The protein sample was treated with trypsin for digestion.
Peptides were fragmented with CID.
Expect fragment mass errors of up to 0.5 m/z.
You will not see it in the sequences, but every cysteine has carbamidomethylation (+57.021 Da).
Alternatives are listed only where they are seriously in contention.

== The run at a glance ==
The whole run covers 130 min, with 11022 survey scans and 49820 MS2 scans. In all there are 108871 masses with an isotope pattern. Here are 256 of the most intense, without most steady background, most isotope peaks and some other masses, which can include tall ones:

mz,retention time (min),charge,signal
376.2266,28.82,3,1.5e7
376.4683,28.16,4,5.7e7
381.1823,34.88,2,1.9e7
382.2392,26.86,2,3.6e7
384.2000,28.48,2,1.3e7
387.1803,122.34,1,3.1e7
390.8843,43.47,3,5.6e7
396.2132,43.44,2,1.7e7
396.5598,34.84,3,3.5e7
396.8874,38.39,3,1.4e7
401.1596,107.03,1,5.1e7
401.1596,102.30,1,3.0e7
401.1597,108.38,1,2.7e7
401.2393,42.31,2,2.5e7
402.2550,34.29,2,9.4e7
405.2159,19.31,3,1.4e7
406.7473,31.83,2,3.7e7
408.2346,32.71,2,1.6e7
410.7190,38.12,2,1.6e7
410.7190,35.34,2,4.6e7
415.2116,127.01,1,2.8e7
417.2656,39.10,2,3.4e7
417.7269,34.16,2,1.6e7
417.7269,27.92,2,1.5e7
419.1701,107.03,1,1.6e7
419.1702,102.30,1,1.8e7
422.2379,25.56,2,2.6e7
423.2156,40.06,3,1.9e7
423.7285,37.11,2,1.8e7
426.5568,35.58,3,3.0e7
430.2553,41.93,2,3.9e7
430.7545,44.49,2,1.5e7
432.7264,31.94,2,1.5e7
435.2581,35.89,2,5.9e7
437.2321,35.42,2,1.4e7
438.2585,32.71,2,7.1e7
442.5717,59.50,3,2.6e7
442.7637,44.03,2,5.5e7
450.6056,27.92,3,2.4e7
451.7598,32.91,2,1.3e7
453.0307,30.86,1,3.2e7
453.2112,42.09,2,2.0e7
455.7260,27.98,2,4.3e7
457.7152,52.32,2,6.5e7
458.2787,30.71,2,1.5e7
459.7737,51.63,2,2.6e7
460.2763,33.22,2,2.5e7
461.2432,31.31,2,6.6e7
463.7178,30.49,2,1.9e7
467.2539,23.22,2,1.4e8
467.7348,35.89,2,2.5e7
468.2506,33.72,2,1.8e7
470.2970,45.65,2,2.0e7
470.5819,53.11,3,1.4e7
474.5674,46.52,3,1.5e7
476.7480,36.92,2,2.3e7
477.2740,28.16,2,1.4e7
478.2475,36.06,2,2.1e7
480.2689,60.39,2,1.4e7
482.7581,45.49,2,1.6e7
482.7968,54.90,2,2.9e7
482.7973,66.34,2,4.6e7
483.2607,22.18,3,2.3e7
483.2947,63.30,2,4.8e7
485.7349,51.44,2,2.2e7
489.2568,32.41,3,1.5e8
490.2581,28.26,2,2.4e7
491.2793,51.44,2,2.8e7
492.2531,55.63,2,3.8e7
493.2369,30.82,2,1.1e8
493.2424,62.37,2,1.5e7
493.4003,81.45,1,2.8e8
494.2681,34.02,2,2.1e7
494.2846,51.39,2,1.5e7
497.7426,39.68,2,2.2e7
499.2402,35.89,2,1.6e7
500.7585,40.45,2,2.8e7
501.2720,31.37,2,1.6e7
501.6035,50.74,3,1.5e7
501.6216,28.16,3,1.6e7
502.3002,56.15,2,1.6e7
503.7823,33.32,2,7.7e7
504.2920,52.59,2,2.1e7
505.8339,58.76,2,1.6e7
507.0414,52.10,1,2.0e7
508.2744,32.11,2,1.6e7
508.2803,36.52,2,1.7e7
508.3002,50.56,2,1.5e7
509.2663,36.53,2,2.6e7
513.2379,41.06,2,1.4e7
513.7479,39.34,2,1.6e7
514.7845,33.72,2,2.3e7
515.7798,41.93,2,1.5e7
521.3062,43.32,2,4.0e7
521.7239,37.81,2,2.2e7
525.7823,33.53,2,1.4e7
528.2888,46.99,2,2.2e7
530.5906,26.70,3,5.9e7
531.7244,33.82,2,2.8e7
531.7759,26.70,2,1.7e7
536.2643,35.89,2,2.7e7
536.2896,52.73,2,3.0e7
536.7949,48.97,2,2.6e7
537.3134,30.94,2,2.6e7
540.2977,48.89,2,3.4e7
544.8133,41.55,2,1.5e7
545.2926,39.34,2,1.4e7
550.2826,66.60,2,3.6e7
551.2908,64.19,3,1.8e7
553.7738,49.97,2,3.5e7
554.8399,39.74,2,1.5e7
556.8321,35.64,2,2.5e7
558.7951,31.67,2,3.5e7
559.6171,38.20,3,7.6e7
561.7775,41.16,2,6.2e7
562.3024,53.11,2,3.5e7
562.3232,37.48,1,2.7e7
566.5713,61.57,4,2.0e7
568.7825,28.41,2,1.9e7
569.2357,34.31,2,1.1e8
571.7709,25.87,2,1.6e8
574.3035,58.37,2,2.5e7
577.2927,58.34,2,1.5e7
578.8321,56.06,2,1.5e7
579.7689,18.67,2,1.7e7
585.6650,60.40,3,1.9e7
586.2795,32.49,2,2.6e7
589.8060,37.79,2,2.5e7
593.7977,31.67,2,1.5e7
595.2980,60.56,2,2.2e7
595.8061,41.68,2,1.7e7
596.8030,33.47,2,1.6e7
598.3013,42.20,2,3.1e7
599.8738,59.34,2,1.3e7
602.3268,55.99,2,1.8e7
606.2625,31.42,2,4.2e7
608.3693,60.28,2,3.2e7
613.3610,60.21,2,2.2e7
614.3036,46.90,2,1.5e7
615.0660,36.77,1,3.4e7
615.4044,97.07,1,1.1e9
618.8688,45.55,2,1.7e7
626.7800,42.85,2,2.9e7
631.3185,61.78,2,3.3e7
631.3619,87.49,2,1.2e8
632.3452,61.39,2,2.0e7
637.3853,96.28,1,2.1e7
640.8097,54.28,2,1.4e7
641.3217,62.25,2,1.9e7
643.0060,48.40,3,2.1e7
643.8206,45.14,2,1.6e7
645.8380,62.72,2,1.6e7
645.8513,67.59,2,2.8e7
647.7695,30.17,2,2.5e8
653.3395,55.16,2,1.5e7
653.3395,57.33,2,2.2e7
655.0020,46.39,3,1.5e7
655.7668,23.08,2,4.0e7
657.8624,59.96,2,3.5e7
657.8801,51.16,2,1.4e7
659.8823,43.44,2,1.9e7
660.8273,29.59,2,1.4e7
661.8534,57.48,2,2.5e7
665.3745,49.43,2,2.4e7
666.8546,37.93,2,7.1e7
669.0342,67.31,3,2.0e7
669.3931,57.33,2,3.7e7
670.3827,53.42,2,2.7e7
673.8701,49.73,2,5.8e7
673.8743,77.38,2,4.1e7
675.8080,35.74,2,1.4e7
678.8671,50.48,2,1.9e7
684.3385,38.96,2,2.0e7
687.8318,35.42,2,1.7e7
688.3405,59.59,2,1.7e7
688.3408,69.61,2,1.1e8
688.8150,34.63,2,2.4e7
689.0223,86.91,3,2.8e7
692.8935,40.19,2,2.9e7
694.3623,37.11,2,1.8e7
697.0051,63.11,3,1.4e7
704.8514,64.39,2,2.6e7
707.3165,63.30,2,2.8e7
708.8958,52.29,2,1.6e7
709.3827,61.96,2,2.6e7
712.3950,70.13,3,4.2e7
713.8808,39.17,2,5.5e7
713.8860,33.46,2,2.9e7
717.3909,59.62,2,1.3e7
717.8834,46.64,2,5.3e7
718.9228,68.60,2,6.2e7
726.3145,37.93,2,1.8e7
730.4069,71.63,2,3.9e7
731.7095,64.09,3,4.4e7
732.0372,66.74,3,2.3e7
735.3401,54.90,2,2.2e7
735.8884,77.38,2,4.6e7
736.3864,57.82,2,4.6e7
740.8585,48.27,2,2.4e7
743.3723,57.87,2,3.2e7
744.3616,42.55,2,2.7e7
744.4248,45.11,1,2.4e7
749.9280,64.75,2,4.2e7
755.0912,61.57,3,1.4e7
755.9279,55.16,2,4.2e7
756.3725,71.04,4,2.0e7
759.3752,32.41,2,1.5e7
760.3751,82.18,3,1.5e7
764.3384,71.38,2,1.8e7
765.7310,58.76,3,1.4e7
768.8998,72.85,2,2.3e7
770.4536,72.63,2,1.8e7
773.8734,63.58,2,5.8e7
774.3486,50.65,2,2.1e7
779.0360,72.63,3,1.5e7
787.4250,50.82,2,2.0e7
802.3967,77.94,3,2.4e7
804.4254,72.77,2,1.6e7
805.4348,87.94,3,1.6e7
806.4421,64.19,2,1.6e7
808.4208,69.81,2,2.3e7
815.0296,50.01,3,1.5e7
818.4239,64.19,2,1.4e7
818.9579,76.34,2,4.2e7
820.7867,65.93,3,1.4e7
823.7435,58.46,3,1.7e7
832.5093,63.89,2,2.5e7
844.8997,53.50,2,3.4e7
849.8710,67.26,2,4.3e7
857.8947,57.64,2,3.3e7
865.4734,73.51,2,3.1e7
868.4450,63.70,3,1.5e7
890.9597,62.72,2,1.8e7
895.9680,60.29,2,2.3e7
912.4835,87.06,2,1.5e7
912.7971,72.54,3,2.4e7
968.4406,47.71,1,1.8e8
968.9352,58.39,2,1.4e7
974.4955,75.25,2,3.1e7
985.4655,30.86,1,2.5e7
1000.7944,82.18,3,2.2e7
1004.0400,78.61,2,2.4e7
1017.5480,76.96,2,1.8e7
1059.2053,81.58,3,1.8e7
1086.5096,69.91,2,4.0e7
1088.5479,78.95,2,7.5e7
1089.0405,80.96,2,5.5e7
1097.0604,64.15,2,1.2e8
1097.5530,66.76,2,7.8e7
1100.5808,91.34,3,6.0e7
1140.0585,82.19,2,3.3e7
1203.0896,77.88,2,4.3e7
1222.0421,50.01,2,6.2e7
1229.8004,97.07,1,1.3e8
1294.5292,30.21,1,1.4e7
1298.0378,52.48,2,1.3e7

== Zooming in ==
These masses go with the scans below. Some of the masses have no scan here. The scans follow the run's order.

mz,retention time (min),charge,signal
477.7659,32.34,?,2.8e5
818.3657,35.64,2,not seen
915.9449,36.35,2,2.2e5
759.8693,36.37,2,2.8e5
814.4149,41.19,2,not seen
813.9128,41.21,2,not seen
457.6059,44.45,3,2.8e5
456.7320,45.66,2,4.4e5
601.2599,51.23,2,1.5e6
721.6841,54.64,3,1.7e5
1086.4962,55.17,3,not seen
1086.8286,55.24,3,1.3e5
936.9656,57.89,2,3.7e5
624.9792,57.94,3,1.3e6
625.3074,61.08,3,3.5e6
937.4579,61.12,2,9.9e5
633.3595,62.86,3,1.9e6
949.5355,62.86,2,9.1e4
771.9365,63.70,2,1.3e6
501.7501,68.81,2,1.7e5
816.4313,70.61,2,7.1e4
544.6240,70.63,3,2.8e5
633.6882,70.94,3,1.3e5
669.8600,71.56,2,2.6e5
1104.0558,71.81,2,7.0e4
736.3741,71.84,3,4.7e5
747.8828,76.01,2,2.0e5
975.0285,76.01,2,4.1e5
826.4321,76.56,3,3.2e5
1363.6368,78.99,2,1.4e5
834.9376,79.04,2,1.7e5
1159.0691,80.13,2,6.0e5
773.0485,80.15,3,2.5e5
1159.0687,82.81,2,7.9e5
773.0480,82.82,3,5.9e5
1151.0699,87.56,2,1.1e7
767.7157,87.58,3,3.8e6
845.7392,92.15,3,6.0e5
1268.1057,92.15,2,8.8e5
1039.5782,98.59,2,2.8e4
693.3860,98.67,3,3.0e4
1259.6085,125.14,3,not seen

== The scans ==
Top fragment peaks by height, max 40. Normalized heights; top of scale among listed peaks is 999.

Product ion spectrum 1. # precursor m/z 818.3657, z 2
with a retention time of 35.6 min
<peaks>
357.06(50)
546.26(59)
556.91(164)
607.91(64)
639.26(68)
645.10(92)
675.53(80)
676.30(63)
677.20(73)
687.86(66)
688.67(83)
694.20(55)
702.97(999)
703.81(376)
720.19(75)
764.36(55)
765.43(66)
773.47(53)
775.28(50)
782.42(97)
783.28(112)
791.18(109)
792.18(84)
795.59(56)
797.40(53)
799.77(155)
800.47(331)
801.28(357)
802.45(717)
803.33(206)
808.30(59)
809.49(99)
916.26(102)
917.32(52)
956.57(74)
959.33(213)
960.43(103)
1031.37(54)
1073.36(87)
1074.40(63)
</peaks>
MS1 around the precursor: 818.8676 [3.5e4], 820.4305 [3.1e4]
Potential peptides:
1. ACPSFNPGCVSTNPK, 0.90
Peak annotations: y5+ = 546.26, y6+ = 645.10, y9+ = 959.33, y10+ = 1073.36, y13++ = 702.97, y14++ = 783.28, b6+ = 677.20, p-H2O++ = 809.49, y9+ 13C = 960.43, y10+ 13C = 1074.40

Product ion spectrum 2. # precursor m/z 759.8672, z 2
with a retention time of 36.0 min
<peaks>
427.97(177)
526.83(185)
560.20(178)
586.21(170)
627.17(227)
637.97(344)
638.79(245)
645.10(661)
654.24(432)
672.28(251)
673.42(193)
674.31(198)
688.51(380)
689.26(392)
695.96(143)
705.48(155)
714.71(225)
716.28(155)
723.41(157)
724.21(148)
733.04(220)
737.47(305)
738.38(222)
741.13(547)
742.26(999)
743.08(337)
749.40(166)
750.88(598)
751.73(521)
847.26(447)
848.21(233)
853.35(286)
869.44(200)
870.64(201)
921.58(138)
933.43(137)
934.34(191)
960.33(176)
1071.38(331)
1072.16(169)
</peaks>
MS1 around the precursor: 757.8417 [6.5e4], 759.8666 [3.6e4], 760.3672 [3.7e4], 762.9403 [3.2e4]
Potential peptides:
1. AATGEEISAEDLGGAK, 0.90
Peak annotations: y6+ = 560.20, y7+ = 689.26, y9+ = 847.26, y10+ = 960.33, b7+ = 672.28, b7-H2O+ = 654.24, p-H2O++ = 750.88, y9+ 13C = 848.21

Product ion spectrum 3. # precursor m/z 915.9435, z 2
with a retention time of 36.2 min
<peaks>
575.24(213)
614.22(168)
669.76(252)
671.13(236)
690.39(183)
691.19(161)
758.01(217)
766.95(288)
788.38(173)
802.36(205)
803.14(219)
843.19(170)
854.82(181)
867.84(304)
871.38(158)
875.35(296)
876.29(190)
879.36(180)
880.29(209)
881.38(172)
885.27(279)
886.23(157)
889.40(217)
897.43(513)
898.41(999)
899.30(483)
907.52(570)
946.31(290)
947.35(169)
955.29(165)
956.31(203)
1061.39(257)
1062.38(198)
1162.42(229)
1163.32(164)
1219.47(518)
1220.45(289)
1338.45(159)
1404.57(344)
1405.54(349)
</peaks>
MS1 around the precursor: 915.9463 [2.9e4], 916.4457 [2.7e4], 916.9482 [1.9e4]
Potential peptides:
1. GGLAQGQGTDASNVEEAVK, 0.99
Peak annotations: y5+ = 575.24, y7+ = 788.38, y8+ = 875.35, y9+ = 946.31, y10+ = 1061.39, y11+ = 1162.42, y12+ = 1219.47, y14+ = 1404.57, y15++ = 766.95, y16++ = 802.36, b10+ = 885.27, b11+ = 956.31, y8+ 13C = 876.29, b10+ 13C = 886.23, y9+ 13C = 947.35, y10+ 13C = 1062.38, y11+ 13C = 1163.32, y12+ 13C = 1220.45, y14+ 13C = 1405.54

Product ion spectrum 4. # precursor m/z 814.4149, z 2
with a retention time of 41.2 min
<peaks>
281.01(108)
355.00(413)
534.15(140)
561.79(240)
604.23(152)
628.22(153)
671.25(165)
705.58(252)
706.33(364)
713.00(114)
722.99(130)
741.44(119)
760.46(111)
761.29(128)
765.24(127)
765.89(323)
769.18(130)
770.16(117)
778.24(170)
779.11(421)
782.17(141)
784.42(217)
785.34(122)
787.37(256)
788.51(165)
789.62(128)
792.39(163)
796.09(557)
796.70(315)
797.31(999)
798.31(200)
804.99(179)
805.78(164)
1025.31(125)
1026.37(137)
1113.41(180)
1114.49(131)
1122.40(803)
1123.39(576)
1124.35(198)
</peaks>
Potential peptides:
1. LAEAESEILHNCIK isolated at M+1, 0.75
Peak annotations: y4+ = 534.15, y5+ = 671.25, y6+ = 784.42, y8+ = 1026.37, y9+ = 1113.41, p-H2O++ = 804.99, y6+ 13C = 785.34, y9+ 13C = 1114.49

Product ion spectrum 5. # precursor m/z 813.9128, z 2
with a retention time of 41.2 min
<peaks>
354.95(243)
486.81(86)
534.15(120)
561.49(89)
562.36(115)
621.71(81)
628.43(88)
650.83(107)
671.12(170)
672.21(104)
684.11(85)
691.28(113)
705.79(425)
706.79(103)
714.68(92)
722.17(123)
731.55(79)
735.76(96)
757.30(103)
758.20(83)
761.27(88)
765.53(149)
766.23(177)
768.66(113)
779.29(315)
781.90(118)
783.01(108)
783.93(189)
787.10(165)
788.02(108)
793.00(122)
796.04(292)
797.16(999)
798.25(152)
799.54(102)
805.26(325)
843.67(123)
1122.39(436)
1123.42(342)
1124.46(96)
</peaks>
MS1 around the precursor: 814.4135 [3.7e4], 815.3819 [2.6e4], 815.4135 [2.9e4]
Potential peptides:
1. LAEAESEILHNCIK, 0.90
Peak annotations: y4+ = 534.15, y5+ = 671.12, y10++ = 621.71, y13++ = 757.30, y6-H2O+ = 766.23, b13-H2O++ = 731.55, p-H2O++ = 805.26

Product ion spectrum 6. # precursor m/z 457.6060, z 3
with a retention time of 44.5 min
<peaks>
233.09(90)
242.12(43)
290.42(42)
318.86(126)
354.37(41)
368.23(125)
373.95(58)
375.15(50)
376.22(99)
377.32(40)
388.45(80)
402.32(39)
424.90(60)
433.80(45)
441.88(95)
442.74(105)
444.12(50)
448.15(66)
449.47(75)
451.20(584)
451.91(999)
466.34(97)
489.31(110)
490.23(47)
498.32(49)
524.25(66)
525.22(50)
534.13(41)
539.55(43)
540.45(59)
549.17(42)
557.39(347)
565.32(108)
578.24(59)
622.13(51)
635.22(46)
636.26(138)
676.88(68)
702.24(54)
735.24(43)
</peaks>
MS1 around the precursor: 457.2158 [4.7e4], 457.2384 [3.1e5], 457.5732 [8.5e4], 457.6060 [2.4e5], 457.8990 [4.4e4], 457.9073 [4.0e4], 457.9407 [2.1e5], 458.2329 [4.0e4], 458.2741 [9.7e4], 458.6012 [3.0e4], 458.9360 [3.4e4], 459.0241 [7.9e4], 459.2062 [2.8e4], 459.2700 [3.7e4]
Potential peptides:
1. LKPAPDIFIAASK, 0.50
2. LKPAPDIFLAASK, 0.50
These differ only by I and L, which have the same mass.
Peak annotations (best match): y4+ = 376.22, y6+ = 636.26, y6++ = 318.86, y11++ = 565.32, b2+ = 242.12, b7++ = 368.23, b8++ = 441.88, b9++ = 498.32, p-H2O+++ = 451.91

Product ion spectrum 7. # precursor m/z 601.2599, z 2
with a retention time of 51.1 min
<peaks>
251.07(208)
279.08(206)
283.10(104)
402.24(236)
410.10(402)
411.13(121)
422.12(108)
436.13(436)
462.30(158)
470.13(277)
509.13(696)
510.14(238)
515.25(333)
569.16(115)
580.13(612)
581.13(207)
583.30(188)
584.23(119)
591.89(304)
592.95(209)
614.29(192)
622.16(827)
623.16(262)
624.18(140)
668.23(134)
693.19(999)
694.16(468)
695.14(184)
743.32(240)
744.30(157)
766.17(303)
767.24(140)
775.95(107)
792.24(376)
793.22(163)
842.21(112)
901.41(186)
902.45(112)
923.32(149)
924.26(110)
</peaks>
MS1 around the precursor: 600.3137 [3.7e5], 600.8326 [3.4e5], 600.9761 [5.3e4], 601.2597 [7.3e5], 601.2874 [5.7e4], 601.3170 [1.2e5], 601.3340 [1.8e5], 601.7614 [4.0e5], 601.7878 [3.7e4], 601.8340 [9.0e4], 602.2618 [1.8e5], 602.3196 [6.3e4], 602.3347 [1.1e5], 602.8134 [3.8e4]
Potential peptides:
1. DYMVAWCTR, 0.99
Peak annotations: y3+ = 436.13, y4+ = 622.16, y5+ = 693.19, y6+ = 792.24, y7+ = 923.32, y7++ = 462.30, b2+ = 279.08, b3+ = 410.10, b4+ = 509.13, b5+ = 580.13, b6+ = 766.17, a2+ = 251.07, p-H2O++ = 591.89, b3+ 13C = 411.13, b4+ 13C = 510.14, b5+ 13C = 581.13, y4+ 13C = 623.16, y5+ 13C = 694.16, b6+ 13C = 767.24, y6+ 13C = 793.22, y7+ 13C = 924.26

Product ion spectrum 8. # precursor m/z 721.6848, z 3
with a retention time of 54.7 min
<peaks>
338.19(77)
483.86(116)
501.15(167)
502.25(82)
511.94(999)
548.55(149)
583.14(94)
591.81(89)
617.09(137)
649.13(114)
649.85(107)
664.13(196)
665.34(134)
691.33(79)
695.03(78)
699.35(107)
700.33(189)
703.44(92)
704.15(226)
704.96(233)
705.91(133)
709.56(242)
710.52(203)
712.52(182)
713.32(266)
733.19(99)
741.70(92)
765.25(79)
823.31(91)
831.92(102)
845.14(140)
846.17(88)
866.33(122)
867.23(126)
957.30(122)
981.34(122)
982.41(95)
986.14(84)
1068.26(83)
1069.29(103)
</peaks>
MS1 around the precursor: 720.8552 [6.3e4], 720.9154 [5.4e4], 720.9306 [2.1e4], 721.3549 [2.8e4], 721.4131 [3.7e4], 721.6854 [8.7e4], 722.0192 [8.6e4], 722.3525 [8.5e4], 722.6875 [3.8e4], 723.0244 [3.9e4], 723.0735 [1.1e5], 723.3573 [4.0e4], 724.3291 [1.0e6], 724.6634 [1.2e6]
Potential peptides:
1. IHYATIGPLESDTTYYYR, 0.99
Peak annotations: y2+ = 338.19, y3+ = 501.15, y4+ = 664.13, y5+ = 765.25, y6+ = 866.33, y7+ = 981.34, y8+ = 1068.26, y11++ = 704.15, b6+ = 699.35, b9++ = 483.86, b10++ = 548.55, b11++ = 591.81, b12++ = 649.13, b15++ = 831.92, y7+ 13C = 982.41

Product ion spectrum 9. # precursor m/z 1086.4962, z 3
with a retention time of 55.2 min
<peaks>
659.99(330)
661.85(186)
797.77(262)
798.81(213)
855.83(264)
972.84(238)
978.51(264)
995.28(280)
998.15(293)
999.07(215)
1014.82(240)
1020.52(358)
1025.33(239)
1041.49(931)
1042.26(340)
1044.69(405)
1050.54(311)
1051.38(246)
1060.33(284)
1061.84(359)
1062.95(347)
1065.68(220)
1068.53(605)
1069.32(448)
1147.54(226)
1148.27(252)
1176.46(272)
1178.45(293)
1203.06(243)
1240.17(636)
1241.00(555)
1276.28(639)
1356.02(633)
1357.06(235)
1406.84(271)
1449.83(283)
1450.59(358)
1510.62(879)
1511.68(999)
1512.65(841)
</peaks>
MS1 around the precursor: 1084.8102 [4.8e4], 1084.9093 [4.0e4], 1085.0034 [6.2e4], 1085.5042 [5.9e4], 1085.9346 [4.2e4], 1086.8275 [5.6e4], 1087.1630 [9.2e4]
Potential peptides:
1. AGACSTCAGQLVSGEVDQSDGSFLDDNQIKK, 0.90
Peak annotations: y15++ = 855.83, y18++ = 998.15, y19++ = 1041.49, y21++ = 1147.54, y23++ = 1240.17, y25++ = 1356.02, y28+++ = 1020.52, b12+ = 1176.46, b11-NH3+ or b22-H2O++ = 1060.33

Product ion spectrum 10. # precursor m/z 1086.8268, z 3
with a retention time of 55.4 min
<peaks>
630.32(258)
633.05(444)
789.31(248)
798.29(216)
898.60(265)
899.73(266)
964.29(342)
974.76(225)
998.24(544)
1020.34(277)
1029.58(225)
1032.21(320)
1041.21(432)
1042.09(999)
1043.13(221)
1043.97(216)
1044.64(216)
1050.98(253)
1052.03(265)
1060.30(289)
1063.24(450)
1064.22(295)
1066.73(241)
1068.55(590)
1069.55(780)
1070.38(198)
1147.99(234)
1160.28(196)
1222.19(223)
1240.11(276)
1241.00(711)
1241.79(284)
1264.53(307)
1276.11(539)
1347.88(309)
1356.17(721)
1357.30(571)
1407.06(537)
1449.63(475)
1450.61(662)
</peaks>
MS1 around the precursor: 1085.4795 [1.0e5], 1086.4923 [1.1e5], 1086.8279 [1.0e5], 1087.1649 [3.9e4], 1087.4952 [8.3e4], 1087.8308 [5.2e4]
Potential peptides:
1. AGACSTCAGQLVSGEVDQ[Deamidated]SDGSFLDDNQIKK, 0.40
2. AGACSTCAGQLVSGEVDQSDGSFLDDN[Deamidated]QIKK, 0.30
3. AGACSTCAGQLVSGEVDQSDGSFLDDNQ[Deamidated]IKK, 0.10
Localization is not certain.
Peak annotations (best match): y5+ = 630.32, y11+ = 1264.53, y11++ = 633.05, y14++ = 798.29, y19++ = 1042.09, y21++ = 1147.99, y23++ = 1241.00, y24++ = 1276.11, y25++ = 1356.17, y26++ = 1407.06, y27++ = 1450.61, y30+++ = 1063.24, b10+ = 964.29, b15+ = 1449.63, b11-NH3+ = 1060.30, b20++ or y18++ = 998.24

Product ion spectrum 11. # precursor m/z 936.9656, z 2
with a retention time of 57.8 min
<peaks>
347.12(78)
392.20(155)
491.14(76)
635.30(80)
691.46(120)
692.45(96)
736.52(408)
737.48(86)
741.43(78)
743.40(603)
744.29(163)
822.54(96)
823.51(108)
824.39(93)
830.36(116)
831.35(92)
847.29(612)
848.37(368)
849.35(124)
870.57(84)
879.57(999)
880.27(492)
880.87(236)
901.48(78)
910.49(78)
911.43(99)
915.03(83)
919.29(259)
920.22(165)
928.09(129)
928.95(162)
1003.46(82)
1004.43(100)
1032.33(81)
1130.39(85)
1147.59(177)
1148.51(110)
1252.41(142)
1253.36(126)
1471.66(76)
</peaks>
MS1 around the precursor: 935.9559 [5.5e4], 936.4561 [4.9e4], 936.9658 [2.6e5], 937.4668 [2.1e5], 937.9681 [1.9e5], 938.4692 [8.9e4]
Potential peptides:
1. DLYVLGYSDTFNGRPR, 0.99
Peak annotations: y7+ = 847.29, y11++ = 635.30, y13++ = 741.43, y15++ = 879.57, b3+ = 392.20, b4+ = 491.14, b8+ = 911.43, y7-NH3+ = 830.36, y15-H2O++ = 870.57, p-H2O++ = 928.09, y7+ 13C = 848.37

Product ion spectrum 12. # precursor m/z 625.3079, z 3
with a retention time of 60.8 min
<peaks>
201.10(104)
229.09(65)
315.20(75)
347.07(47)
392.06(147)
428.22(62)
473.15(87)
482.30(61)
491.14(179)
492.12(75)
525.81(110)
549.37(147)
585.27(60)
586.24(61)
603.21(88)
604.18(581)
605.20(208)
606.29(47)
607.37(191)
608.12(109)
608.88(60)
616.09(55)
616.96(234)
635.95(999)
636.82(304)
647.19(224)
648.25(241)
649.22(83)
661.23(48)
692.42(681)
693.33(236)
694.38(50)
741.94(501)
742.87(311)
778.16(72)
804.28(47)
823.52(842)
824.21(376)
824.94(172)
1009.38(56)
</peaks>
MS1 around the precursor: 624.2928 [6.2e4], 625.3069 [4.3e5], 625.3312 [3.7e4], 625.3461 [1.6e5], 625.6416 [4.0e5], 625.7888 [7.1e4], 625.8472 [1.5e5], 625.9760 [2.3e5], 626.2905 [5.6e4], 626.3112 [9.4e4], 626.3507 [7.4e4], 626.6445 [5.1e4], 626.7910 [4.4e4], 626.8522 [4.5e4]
Potential peptides:
1. DLYVLGYSDTFN[Deamidated]GRPR, 0.85
Peak annotations: y3+ = 428.22, y8++ = 482.30, y9++ = 525.81, y10++ = 607.37, y11++ = 635.95, y12++ = 692.42, y13++ = 741.94, y14++ = 823.52, y14+++ = 549.37, b2+ = 229.09, b3+ = 392.06, b4+ = 491.14, b5+ = 604.18, b6+ = 661.23, b7+ = 824.21, b5-H2O+ = 586.24, a2+ = 201.10, b4-H2O+ or y8-H2O++ = 473.15, b4+ 13C = 492.12, b5+ 13C = 605.20

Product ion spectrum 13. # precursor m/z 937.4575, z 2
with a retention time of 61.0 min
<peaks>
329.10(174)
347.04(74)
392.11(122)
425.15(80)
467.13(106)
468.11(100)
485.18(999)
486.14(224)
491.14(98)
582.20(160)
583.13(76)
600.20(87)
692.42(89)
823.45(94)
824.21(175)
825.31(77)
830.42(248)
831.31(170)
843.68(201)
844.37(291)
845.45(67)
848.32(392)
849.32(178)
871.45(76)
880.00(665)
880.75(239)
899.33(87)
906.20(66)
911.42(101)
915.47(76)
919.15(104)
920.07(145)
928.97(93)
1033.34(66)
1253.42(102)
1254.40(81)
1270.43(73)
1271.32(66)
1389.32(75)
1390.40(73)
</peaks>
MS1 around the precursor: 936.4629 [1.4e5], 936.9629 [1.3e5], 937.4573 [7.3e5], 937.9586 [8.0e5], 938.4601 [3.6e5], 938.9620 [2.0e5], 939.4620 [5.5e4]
The same neutral mass as scan 12, in a different charge state and at about the same time. The peaks in common include that scan's b3+, b4+, b7+, y12++ and y14++.
Potential peptides:
1. DLYVLGYSDTFN[Deamidated]GRPR, 0.99
Peak annotations: y4+ = 485.18, y5+ = 600.20, y7+ = 848.32, y11+ = 1270.43, y12++ = 692.42, y14++ = 823.45, y15++ = 880.00, b3+ = 392.11, b4+ = 491.14, b7+ = 824.21, b8+ = 911.42, y4-H2O+ = 467.13, y5-H2O+ = 582.20, y7-H2O+ = 830.42, y9-NH3+ = 1033.34, y11-NH3+ = 1253.42, y4+ 13C = 486.14, b7+ 13C = 825.31, y7+ 13C = 849.32, y11-NH3+ 13C = 1254.40, y11+ 13C = 1271.32

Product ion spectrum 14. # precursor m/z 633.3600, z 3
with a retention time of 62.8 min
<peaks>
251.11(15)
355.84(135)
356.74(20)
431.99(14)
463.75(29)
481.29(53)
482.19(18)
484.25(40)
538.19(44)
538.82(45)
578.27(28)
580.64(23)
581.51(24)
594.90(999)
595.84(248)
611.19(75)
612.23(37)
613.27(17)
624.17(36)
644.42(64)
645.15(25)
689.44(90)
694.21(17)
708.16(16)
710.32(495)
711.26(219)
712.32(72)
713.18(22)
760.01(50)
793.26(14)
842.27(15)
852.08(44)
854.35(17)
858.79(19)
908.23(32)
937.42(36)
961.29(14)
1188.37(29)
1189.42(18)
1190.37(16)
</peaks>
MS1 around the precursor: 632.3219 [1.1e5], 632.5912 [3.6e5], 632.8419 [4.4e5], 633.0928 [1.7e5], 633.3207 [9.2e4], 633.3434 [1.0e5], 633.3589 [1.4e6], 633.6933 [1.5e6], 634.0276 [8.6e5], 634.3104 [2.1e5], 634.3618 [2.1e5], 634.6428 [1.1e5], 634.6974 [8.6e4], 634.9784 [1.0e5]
Potential peptides:
1. NHLFVPGPVNIPEPVIR, 0.99
Peak annotations: y4+ = 484.25, y6+ = 710.32, y6++ = 355.84, y8+ = 937.42, y12++ = 644.42, b5+ = 611.19, b9++ = 481.29, b10++ = 538.19, b11++ = 594.90, b5+ 13C = 612.23, y6+ 13C = 711.26

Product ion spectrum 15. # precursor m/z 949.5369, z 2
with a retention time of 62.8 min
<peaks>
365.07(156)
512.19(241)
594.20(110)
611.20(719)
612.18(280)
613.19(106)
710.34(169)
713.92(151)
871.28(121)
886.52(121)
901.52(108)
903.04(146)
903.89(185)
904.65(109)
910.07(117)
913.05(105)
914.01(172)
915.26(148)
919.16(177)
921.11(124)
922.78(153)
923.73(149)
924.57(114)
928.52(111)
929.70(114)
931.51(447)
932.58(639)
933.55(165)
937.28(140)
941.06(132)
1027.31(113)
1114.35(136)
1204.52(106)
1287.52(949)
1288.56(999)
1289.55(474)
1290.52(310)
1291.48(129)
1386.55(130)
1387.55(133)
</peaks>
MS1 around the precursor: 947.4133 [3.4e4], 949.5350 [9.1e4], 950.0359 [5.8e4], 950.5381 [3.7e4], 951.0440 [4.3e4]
Potential peptides:
1. NHLFVPGPVNIPEPVIR, 0.90
Peak annotations: y6+ = 710.34, y12+ = 1287.52, b3+ = 365.07, b4+ = 512.19, b5+ = 611.20, b5-NH3+ = 594.20, y13+ or a13+ = 1386.55, b5+ 13C = 612.18

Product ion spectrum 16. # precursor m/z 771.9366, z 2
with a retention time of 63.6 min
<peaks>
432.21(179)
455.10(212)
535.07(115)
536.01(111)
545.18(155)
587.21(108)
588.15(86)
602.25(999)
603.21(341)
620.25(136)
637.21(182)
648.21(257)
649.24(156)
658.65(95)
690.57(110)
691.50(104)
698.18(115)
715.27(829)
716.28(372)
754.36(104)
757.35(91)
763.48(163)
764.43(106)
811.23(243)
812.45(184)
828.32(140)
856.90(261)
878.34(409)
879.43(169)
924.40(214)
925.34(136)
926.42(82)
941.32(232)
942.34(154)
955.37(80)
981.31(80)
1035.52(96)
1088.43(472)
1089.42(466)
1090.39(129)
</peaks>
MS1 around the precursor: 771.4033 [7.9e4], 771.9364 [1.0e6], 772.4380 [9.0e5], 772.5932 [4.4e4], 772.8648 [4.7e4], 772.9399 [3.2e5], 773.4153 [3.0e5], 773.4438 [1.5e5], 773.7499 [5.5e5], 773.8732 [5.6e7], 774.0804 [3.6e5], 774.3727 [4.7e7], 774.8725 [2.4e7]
Potential peptides:
1. LLNNPLYLGLQER, 0.99
Peak annotations: y3+ = 432.21, y4+ = 545.18, y5+ = 602.25, y6+ = 715.27, y7+ = 878.34, y9+ = 1088.43, b4+ = 455.10, b7+ = 828.32, b8+ = 941.32, b6-NH3+ = 648.21, b7-NH3+ = 811.23, b8-NH3+ = 924.40, b9-NH3+ = 981.31, y5+ 13C = 603.21, y6+ 13C = 716.28, y7+ 13C = 879.43, b8-NH3+ 13C = 925.34, b8+ 13C = 942.34

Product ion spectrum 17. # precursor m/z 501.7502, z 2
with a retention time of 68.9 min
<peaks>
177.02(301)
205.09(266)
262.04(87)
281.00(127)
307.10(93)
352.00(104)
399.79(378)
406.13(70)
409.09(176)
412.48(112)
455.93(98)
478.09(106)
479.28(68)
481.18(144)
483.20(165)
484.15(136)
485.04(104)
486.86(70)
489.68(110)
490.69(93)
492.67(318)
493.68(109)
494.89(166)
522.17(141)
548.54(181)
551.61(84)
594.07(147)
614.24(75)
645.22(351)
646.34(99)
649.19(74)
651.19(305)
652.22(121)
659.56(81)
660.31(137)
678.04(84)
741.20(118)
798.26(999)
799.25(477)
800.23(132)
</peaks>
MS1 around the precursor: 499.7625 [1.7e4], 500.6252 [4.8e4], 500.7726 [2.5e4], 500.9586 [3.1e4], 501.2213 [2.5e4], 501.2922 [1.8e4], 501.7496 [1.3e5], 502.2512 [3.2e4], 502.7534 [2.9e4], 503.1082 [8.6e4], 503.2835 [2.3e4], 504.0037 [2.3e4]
Potential peptides:
1. GFFEIFDK, 0.99
Peak annotations: y2+ = 262.04, y3+ = 409.09, y4+ = 522.17, y5+ = 651.19, y6+ = 798.26, y6++ = 399.79, b2+ = 205.09, b3+ = 352.00, b4+ = 481.18, b5+ = 594.07, b6+ = 741.20, a2+ = 177.02, p-H2O++ = 492.67, y5+ 13C = 652.22, y6+ 13C = 799.25

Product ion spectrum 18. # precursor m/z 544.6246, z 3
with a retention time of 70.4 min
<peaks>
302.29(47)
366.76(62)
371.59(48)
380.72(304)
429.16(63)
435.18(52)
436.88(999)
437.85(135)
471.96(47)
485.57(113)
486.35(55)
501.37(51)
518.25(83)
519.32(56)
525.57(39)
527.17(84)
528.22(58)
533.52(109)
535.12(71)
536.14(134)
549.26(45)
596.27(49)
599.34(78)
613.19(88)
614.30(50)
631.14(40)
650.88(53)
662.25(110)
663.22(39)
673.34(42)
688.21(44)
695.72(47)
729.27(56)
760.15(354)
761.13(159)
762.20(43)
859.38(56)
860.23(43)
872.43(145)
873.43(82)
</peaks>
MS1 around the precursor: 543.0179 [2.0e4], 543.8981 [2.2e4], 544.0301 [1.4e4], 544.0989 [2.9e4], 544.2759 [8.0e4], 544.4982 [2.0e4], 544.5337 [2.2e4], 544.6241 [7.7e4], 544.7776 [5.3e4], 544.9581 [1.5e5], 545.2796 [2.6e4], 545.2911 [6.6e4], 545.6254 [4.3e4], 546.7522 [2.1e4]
Potential peptides:
1. NKDCLEPLLNFLR, 0.99
Peak annotations: y3+ = 435.18, y4+ = 549.26, y5+ = 662.25, y7+ = 872.43, y7++ = 436.88, y8++ = 501.37, b4+ = 518.25, b5+ = 631.14, b6+ = 760.15, b6++ = 380.72, b7++ = 429.16, b8++ = 485.57, b10++ = 599.34, b12++ = 729.27, b5-H2O+ = 613.19, y5+ 13C = 663.22, b6+ 13C = 761.13, y7+ 13C = 873.43

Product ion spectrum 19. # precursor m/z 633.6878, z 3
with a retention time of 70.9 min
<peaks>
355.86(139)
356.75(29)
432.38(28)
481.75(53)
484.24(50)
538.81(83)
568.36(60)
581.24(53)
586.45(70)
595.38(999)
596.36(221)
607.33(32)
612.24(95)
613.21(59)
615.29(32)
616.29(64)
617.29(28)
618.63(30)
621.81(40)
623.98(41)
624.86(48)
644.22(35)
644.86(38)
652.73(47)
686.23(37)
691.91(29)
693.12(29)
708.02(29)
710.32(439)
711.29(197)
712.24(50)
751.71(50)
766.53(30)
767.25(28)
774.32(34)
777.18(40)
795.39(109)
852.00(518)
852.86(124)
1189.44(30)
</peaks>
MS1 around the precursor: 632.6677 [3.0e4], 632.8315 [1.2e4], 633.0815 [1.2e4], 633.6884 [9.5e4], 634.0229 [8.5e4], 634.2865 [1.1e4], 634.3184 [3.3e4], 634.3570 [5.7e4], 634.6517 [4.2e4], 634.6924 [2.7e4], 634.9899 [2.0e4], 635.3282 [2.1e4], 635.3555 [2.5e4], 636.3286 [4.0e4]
Relative to scan 14, the neutral mass is about 0.98 Da heavier. Recurring here: scan 14's b9++, y4+, y6+ and y6++.
Potential peptides:
1. N[Deamidated]HLFVPGPVNIPEPVIR, 0.80
2. NHLFVPGPVN[Deamidated]IPEPVIR, 0.05
Localization is not certain.
Peak annotations (best match): y4+ = 484.24, y6+ = 710.32, y6++ = 355.86, b5+ = 612.24, b8++ = 432.38, b9++ = 481.75, b10++ = 538.81, b11+ = 1189.44, b11++ or y16+++ = 595.38, y6+ 13C = 711.29

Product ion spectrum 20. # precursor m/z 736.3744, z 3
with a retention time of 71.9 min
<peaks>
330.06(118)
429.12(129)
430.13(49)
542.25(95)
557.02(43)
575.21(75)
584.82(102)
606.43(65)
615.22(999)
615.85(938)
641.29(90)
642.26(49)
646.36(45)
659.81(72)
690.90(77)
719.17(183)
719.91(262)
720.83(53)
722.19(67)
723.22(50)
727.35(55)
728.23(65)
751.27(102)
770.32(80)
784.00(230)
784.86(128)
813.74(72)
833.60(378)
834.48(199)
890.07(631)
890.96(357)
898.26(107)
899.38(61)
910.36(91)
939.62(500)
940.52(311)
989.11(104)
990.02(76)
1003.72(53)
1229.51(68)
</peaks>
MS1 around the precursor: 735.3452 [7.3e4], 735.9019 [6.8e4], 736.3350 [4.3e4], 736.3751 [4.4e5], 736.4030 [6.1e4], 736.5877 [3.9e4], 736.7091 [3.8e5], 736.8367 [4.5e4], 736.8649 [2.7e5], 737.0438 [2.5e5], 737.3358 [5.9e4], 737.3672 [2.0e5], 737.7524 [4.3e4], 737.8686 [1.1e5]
Potential peptides:
1. DDVVLVEGVLDSAKEEYAQK, 0.90
Peak annotations: y10++ = 584.82, y12++ = 690.90, y13++ = 719.17, y14++ = 784.00, y15++ = 833.60, y16++ = 890.07, y17++ = 939.62, y18++ = 989.11, y18+++ = 659.81, b3+ = 330.06, b4+ = 429.12, b5+ = 542.25, b7+ = 770.32, b6+ or y11++ = 641.29, b4+ 13C = 430.13

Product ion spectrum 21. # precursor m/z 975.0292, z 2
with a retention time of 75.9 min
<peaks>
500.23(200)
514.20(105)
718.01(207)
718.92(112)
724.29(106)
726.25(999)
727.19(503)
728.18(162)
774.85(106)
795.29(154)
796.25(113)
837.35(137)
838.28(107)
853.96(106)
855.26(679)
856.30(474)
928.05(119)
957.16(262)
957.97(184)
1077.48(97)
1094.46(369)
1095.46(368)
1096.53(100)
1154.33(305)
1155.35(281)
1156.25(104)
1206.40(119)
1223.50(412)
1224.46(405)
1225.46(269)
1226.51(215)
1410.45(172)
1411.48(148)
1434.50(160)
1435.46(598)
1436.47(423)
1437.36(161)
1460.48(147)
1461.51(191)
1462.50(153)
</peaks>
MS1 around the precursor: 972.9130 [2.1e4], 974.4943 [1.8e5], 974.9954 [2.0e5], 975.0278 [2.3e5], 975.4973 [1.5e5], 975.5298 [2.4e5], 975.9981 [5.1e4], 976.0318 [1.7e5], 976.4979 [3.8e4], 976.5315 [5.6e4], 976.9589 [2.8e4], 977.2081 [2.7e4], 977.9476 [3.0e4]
Potential peptides:
1. LNVVLGGAAWLEPEPIDR, 0.90
Peak annotations: y4+ = 500.23, y6+ = 726.25, y7+ = 855.26, y9+ = 1154.33, y10+ = 1225.46, y13+ = 1410.45, b8+ = 724.29, b9+ = 795.29, b11+ = 1094.46, b12+ = 1223.50, y7-H2O+ = 837.35, b11-NH3+ = 1077.48, b12-NH3+ = 1206.40, y6+ 13C = 727.19, y7+ 13C = 856.30, y9+ 13C = 1155.35, y10+ 13C = 1226.51, y13+ 13C = 1411.48

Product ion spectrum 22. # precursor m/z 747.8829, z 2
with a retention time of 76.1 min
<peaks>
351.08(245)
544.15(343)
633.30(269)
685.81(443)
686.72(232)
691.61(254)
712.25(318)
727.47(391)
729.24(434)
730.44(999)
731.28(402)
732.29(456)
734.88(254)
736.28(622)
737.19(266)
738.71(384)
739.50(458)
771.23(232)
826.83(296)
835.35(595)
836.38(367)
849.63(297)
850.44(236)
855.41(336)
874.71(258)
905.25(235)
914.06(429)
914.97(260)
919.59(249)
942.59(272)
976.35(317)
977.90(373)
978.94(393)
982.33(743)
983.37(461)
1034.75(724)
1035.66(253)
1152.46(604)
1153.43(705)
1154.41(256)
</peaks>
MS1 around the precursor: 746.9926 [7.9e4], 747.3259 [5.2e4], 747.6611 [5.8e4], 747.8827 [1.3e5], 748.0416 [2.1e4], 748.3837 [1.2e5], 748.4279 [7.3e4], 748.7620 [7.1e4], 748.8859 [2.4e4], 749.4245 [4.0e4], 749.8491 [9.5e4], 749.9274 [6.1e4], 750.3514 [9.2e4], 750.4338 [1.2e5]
Potential peptides:
1. DGGIGLFNQLEGFK, 0.90
Peak annotations: y3+ = 351.08, y7+ = 835.35, y8+ = 982.33, y10+ = 1152.46, y11++ = 633.30, p-H2O++ = 738.71, y7+ 13C = 836.38, y8+ 13C = 983.37

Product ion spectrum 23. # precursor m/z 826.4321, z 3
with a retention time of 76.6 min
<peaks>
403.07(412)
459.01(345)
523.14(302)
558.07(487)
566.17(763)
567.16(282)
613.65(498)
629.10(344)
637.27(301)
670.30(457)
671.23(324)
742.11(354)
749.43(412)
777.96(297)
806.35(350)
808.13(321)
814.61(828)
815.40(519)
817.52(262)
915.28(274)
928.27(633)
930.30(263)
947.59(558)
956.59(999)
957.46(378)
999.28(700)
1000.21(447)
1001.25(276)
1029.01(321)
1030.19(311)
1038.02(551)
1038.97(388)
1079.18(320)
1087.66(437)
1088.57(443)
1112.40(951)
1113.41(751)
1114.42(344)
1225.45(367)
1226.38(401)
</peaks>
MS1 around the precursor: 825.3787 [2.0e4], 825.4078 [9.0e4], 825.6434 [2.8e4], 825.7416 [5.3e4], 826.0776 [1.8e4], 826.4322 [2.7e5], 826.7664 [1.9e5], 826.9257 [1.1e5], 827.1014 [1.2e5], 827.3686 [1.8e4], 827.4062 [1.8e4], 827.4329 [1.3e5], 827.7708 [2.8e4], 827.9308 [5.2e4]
Potential peptides:
1. FYHPDVIAAVILGTGTNAAYVER, 0.90
Peak annotations: y3+ = 403.07, y4+ = 566.17, y5+ = 637.27, b11+ = 1226.38, b11++ = 613.65, b12++ = 670.30, b14++ = 749.43, b15++ = 777.96, b19++ = 956.59, b20++ = 1038.02, b21++ = 1087.66, a8+ = 915.28, y4+ 13C = 567.16

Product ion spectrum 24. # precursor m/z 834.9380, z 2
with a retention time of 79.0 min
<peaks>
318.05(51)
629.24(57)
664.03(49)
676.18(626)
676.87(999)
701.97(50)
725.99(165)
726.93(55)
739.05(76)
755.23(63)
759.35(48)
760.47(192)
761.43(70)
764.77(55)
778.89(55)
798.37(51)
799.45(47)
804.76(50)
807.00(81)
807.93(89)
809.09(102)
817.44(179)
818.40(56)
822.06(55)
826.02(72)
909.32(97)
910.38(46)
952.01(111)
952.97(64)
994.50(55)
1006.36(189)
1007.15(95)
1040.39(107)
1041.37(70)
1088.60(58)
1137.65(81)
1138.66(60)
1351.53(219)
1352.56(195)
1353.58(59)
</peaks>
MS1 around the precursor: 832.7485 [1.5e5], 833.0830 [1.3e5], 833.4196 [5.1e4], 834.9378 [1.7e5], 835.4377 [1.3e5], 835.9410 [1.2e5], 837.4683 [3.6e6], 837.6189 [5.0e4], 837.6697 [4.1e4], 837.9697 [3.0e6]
Potential peptides:
1. AFVPDVMSQFSTIVK, 0.90
Peak annotations: y8+ = 909.32, y9+ = 1040.39, y12+ = 1351.53, y12++ = 676.18, y13++ = 725.99, b3+ = 318.05, b6+ = 629.24, b7+ = 760.47, p-H2O++ = 826.02, b7+ 13C = 761.43, y8+ 13C = 910.38, y9+ 13C = 1041.37, y12+ 13C = 1352.56

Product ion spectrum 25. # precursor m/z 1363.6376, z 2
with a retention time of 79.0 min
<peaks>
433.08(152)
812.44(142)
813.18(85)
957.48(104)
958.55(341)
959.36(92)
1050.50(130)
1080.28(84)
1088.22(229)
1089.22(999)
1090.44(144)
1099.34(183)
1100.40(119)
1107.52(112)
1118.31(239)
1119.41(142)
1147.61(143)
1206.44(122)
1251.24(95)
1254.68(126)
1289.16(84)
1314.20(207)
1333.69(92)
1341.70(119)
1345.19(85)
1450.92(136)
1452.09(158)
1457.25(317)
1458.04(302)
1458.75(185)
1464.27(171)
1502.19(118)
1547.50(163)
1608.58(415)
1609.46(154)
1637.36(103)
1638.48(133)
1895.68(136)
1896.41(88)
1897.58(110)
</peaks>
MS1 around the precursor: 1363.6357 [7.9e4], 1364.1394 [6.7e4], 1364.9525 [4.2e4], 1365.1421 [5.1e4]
Potential peptides:
1. CVAHLIGEGLGVCELPAGDTMLPGEM, 0.60
Peak annotations: y4+ = 433.08, y11+ = 1118.31, b10+ = 1050.50, b11+ = 1107.52, b12+ = 1206.44, b15+ = 1608.58, b22++ = 1147.61, b25++ = 1289.16, y11+ 13C = 1119.41, b15+ 13C = 1609.46

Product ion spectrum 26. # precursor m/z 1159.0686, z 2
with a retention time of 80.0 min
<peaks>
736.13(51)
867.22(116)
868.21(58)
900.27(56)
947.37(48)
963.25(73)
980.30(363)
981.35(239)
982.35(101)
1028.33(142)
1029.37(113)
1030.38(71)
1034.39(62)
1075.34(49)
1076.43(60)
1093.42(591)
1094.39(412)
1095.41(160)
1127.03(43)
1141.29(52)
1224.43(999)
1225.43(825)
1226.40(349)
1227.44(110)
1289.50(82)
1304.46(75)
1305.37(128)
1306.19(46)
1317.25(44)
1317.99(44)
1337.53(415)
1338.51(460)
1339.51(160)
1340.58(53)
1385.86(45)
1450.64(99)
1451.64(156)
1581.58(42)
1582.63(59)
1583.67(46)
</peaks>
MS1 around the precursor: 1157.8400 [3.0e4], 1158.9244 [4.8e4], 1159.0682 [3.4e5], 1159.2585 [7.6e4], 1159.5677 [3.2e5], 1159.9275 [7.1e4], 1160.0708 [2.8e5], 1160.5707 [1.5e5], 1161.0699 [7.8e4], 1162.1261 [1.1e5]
Potential peptides:
1. LAM[Oxidation]QEFMILPVGATSFSEAMK, 0.75
2. LAMQEFM[Oxidation]ILPVGATSFSEAMK, 0.15
Localization is not certain.
Peak annotations (best match): y8+ = 900.27, y10+ = 1028.33, y12+ = 1224.43, y13+ = 1337.53, y14+ = 1450.64, y15+ = 1581.58, b6+ = 736.13, b7+ = 867.22, b8+ = 980.30, b9+ = 1093.42, b11+ = 1289.50, b8-NH3+ = 963.25, b9-H2O+ = 1075.34, b9-NH3+ = 1076.43, b7+ 13C = 868.21, b8+ 13C = 981.35, y10+ 13C = 1029.37, b9+ 13C = 1094.39, y12+ 13C = 1225.43

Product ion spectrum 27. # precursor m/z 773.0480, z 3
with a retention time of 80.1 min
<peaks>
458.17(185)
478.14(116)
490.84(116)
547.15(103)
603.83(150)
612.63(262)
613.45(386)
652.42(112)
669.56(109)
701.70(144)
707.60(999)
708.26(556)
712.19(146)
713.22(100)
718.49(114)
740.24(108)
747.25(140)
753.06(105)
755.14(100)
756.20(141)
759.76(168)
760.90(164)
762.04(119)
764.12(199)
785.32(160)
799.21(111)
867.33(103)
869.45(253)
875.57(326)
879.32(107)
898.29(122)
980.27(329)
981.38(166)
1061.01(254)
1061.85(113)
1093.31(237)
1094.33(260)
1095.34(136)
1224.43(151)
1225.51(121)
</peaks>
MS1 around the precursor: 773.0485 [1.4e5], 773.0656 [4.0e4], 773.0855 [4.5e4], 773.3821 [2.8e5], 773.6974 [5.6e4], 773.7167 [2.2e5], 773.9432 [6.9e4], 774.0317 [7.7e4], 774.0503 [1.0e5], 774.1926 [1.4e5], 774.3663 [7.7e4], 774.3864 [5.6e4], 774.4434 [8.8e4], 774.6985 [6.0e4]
Potential peptides:
1. LAM[Oxidation]QEFMILPVGATSFSEAMK, 0.65
2. LAMQEFM[Oxidation]ILPVGATSFSEAMK, 0.25
Localization is not certain.
Peak annotations (best match): y4+ = 478.14, y6+ = 712.19, y7+ = 799.21, y12+ = 1224.43, y12++ = 612.63, y13++ = 669.56, b7+ = 867.33, b8+ = 980.27, b9+ = 1093.31, b14++ = 759.76, y12-H2O++ = 603.83, a6+ = 708.26, y5-H2O+ or b9++ = 547.15, b8+ 13C = 981.38, y12+ 13C = 1225.51

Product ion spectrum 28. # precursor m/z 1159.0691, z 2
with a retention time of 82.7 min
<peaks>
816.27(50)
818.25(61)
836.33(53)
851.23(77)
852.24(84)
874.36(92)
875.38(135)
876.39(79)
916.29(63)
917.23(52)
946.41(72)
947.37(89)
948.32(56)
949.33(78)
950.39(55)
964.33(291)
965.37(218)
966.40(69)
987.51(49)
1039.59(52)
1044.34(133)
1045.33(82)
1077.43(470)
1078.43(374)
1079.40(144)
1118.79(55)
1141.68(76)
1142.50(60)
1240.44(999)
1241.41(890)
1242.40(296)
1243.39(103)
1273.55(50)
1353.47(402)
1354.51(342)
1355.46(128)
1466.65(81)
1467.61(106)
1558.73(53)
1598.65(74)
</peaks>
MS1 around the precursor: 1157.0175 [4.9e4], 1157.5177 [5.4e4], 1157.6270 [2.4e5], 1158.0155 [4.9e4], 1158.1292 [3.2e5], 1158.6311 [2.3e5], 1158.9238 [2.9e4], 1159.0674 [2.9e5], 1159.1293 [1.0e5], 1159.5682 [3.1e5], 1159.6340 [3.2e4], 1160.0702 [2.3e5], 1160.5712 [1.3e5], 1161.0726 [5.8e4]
Potential peptides:
1. LAMQEFMILPVGATSFSEAM[Oxidation]K, 0.90
Peak annotations: y8+ = 916.29, y9+ = 987.51, y10+ = 1044.34, y12+ = 1240.44, y13+ = 1353.47, y14+ = 1466.65, b7+ = 851.23, b8+ = 964.33, b9+ = 1077.43, b11+ = 1273.55, b8-H2O+ = 946.41, b8-NH3+ = 947.37, b8-NH3+ 13C = 948.32, b8+ 13C = 965.37, y10+ 13C = 1045.33, b9+ 13C = 1078.43, y12+ 13C = 1241.41, y13+ 13C = 1354.51

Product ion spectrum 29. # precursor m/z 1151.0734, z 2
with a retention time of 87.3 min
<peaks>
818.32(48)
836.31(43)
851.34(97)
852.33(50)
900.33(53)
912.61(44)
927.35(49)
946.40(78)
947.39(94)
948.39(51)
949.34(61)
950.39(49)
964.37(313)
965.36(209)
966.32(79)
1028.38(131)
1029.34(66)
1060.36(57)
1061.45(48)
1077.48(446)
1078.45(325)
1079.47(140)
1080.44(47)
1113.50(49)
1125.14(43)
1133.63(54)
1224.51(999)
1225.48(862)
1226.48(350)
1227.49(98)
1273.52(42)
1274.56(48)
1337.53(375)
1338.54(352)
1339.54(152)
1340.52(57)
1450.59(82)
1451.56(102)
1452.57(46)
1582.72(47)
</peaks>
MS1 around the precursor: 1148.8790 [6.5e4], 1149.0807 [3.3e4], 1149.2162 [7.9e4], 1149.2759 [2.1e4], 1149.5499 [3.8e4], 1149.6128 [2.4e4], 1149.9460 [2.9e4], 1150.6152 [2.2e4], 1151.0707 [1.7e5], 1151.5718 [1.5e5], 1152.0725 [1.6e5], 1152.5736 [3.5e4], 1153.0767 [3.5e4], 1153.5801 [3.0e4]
Relative to scan 28, this peptide measures about 15.99 Da lighter. The peaks in common include that scan's b7+, b8+, b9+ and b11+. Moved by the same mass: that scan's y8+ to 900.33, y10+ to 1028.38, y12+ to 1224.51, y13+ to 1337.53, y14+ to 1450.59.
Potential peptides:
1. LAMQEFMILPVGATSFSEAMK, 0.90
Peak annotations: y8+ = 900.33, y10+ = 1028.38, y12+ = 1224.51, y13+ = 1337.53, y14+ = 1450.59, b7+ = 851.34, b8+ = 964.37, b9+ = 1077.48, b11+ = 1273.52, b8-H2O+ = 946.40, b8-NH3+ = 947.39, b9-NH3+ = 1060.36, b7+ 13C = 852.33, b8-NH3+ 13C = 948.39, b8+ 13C = 965.36, y10+ 13C = 1029.34, b9-NH3+ 13C = 1061.45, b9+ 13C = 1078.45, y12+ 13C = 1225.48, y13+ 13C = 1338.54

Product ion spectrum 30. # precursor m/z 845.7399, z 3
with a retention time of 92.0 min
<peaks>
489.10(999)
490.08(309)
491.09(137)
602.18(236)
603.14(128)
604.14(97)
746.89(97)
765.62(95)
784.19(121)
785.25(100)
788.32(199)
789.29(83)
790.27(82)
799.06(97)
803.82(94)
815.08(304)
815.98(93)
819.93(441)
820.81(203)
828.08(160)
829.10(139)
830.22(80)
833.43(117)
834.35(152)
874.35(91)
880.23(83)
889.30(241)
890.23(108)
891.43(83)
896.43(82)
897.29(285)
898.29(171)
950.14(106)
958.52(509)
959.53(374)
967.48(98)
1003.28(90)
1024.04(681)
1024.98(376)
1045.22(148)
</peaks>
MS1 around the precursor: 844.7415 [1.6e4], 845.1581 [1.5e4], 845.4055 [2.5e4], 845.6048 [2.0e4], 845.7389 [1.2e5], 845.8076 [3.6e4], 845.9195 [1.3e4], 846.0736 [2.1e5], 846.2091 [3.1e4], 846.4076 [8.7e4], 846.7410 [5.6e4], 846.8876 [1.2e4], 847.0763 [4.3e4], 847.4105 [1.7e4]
Potential peptides:
1. YFNPVYLFDEGSTITWIPCGR, 0.90
Peak annotations: y4+ = 489.10, y5+ = 602.18, y6+ = 788.32, y7+ = 889.30, y14++ = 819.93, b6+ = 784.19, b7+ = 897.29, b15++ = 874.35, b16++ = 967.48, b17++ = 1024.04, y4+ 13C = 490.08, y6+ 13C = 789.29, y7+ 13C = 890.23, b7+ 13C = 898.29

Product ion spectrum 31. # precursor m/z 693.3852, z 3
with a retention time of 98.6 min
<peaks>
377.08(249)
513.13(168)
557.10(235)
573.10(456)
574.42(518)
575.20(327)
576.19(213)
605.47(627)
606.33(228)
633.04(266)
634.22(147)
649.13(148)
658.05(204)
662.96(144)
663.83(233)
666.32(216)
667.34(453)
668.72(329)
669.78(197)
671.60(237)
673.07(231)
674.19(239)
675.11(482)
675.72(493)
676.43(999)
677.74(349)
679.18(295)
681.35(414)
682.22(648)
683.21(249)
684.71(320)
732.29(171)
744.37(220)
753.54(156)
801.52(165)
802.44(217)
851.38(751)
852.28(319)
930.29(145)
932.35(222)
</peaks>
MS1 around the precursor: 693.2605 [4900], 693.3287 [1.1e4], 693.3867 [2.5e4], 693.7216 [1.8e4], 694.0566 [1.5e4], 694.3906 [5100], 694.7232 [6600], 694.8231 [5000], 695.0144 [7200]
Potential peptides:
1. LFSLINELPTVFEVVTEK, 0.90
Peak annotations: y3+ = 377.08, y7+ = 851.38, b5+ = 574.42, b8+ = 930.29, y8-H2O+ = 932.35, b11-H2O++ = 605.47, y7+ 13C = 852.28

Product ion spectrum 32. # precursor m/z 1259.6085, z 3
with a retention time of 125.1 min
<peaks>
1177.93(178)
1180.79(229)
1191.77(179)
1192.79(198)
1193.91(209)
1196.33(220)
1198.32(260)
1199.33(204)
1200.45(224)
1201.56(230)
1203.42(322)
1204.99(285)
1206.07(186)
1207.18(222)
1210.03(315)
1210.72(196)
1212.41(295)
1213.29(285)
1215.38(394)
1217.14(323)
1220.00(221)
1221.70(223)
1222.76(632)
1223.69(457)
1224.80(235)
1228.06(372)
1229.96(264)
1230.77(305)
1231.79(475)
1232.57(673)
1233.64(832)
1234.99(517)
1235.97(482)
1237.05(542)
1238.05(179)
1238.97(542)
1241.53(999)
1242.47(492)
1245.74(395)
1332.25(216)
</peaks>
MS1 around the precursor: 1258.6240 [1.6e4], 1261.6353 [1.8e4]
Potential peptides: not identified

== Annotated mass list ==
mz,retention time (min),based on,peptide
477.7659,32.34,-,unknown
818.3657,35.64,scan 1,ACPSFNPGCVSTNPK
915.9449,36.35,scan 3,GGLAQGQGTDASNVEEAVK
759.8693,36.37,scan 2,AATGEEISAEDLGGAK
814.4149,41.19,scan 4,LAEAESEILHNCIK isolated at M+1 (uncertain)
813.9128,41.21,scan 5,LAEAESEILHNCIK
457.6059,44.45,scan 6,LKPAPDIFIAASK (I or L uncertain)
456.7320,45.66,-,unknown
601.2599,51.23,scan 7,DYMVAWCTR
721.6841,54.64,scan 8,IHYATIGPLESDTTYYYR
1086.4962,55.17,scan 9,AGACSTCAGQLVSGEVDQSDGSFLDDNQIKK
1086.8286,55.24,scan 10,AGACSTCAGQLVSGEVDQ[Deamidated]SDGSFLDDNQIKK (only a guess)
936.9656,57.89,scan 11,DLYVLGYSDTFNGRPR
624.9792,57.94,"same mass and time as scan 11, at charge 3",DLYVLGYSDTFNGRPR
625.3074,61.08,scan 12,DLYVLGYSDTFN[Deamidated]GRPR
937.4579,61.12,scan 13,DLYVLGYSDTFN[Deamidated]GRPR
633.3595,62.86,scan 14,NHLFVPGPVNIPEPVIR
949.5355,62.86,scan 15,NHLFVPGPVNIPEPVIR
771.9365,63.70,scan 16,LLNNPLYLGLQER
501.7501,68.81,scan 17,GFFEIFDK
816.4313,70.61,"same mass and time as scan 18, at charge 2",NKDCLEPLLNFLR
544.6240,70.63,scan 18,NKDCLEPLLNFLR
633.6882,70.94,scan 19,N[Deamidated]HLFVPGPVNIPEPVIR (site uncertain)
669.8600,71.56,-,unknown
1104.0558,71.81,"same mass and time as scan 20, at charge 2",DDVVLVEGVLDSAKEEYAQK
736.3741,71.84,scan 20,DDVVLVEGVLDSAKEEYAQK
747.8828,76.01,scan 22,DGGIGLFNQLEGFK
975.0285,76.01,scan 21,LNVVLGGAAWLEPEPIDR
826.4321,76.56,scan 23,FYHPDVIAAVILGTGTNAAYVER
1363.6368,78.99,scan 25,CVAHLIGEGLGVCELPAGDTMLPGEM (uncertain)
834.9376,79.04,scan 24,AFVPDVMSQFSTIVK
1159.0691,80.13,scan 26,LAM[Oxidation]QEFMILPVGATSFSEAMK (site uncertain)
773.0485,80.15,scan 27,LAM[Oxidation]QEFMILPVGATSFSEAMK (site uncertain)
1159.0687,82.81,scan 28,LAMQEFMILPVGATSFSEAM[Oxidation]K
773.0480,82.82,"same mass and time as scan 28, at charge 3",LAMQEFMILPVGATSFSEAM[Oxidation]K
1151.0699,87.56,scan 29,LAMQEFMILPVGATSFSEAMK
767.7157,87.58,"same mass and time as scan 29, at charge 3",LAMQEFMILPVGATSFSEAMK
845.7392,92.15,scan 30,YFNPVYLFDEGSTITWIPCGR
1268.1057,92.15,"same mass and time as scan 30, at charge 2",YFNPVYLFDEGSTITWIPCGR
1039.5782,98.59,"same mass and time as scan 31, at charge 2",LFSLINELPTVFEVVTEK
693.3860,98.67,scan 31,LFSLINELPTVFEVVTEK
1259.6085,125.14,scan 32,unknown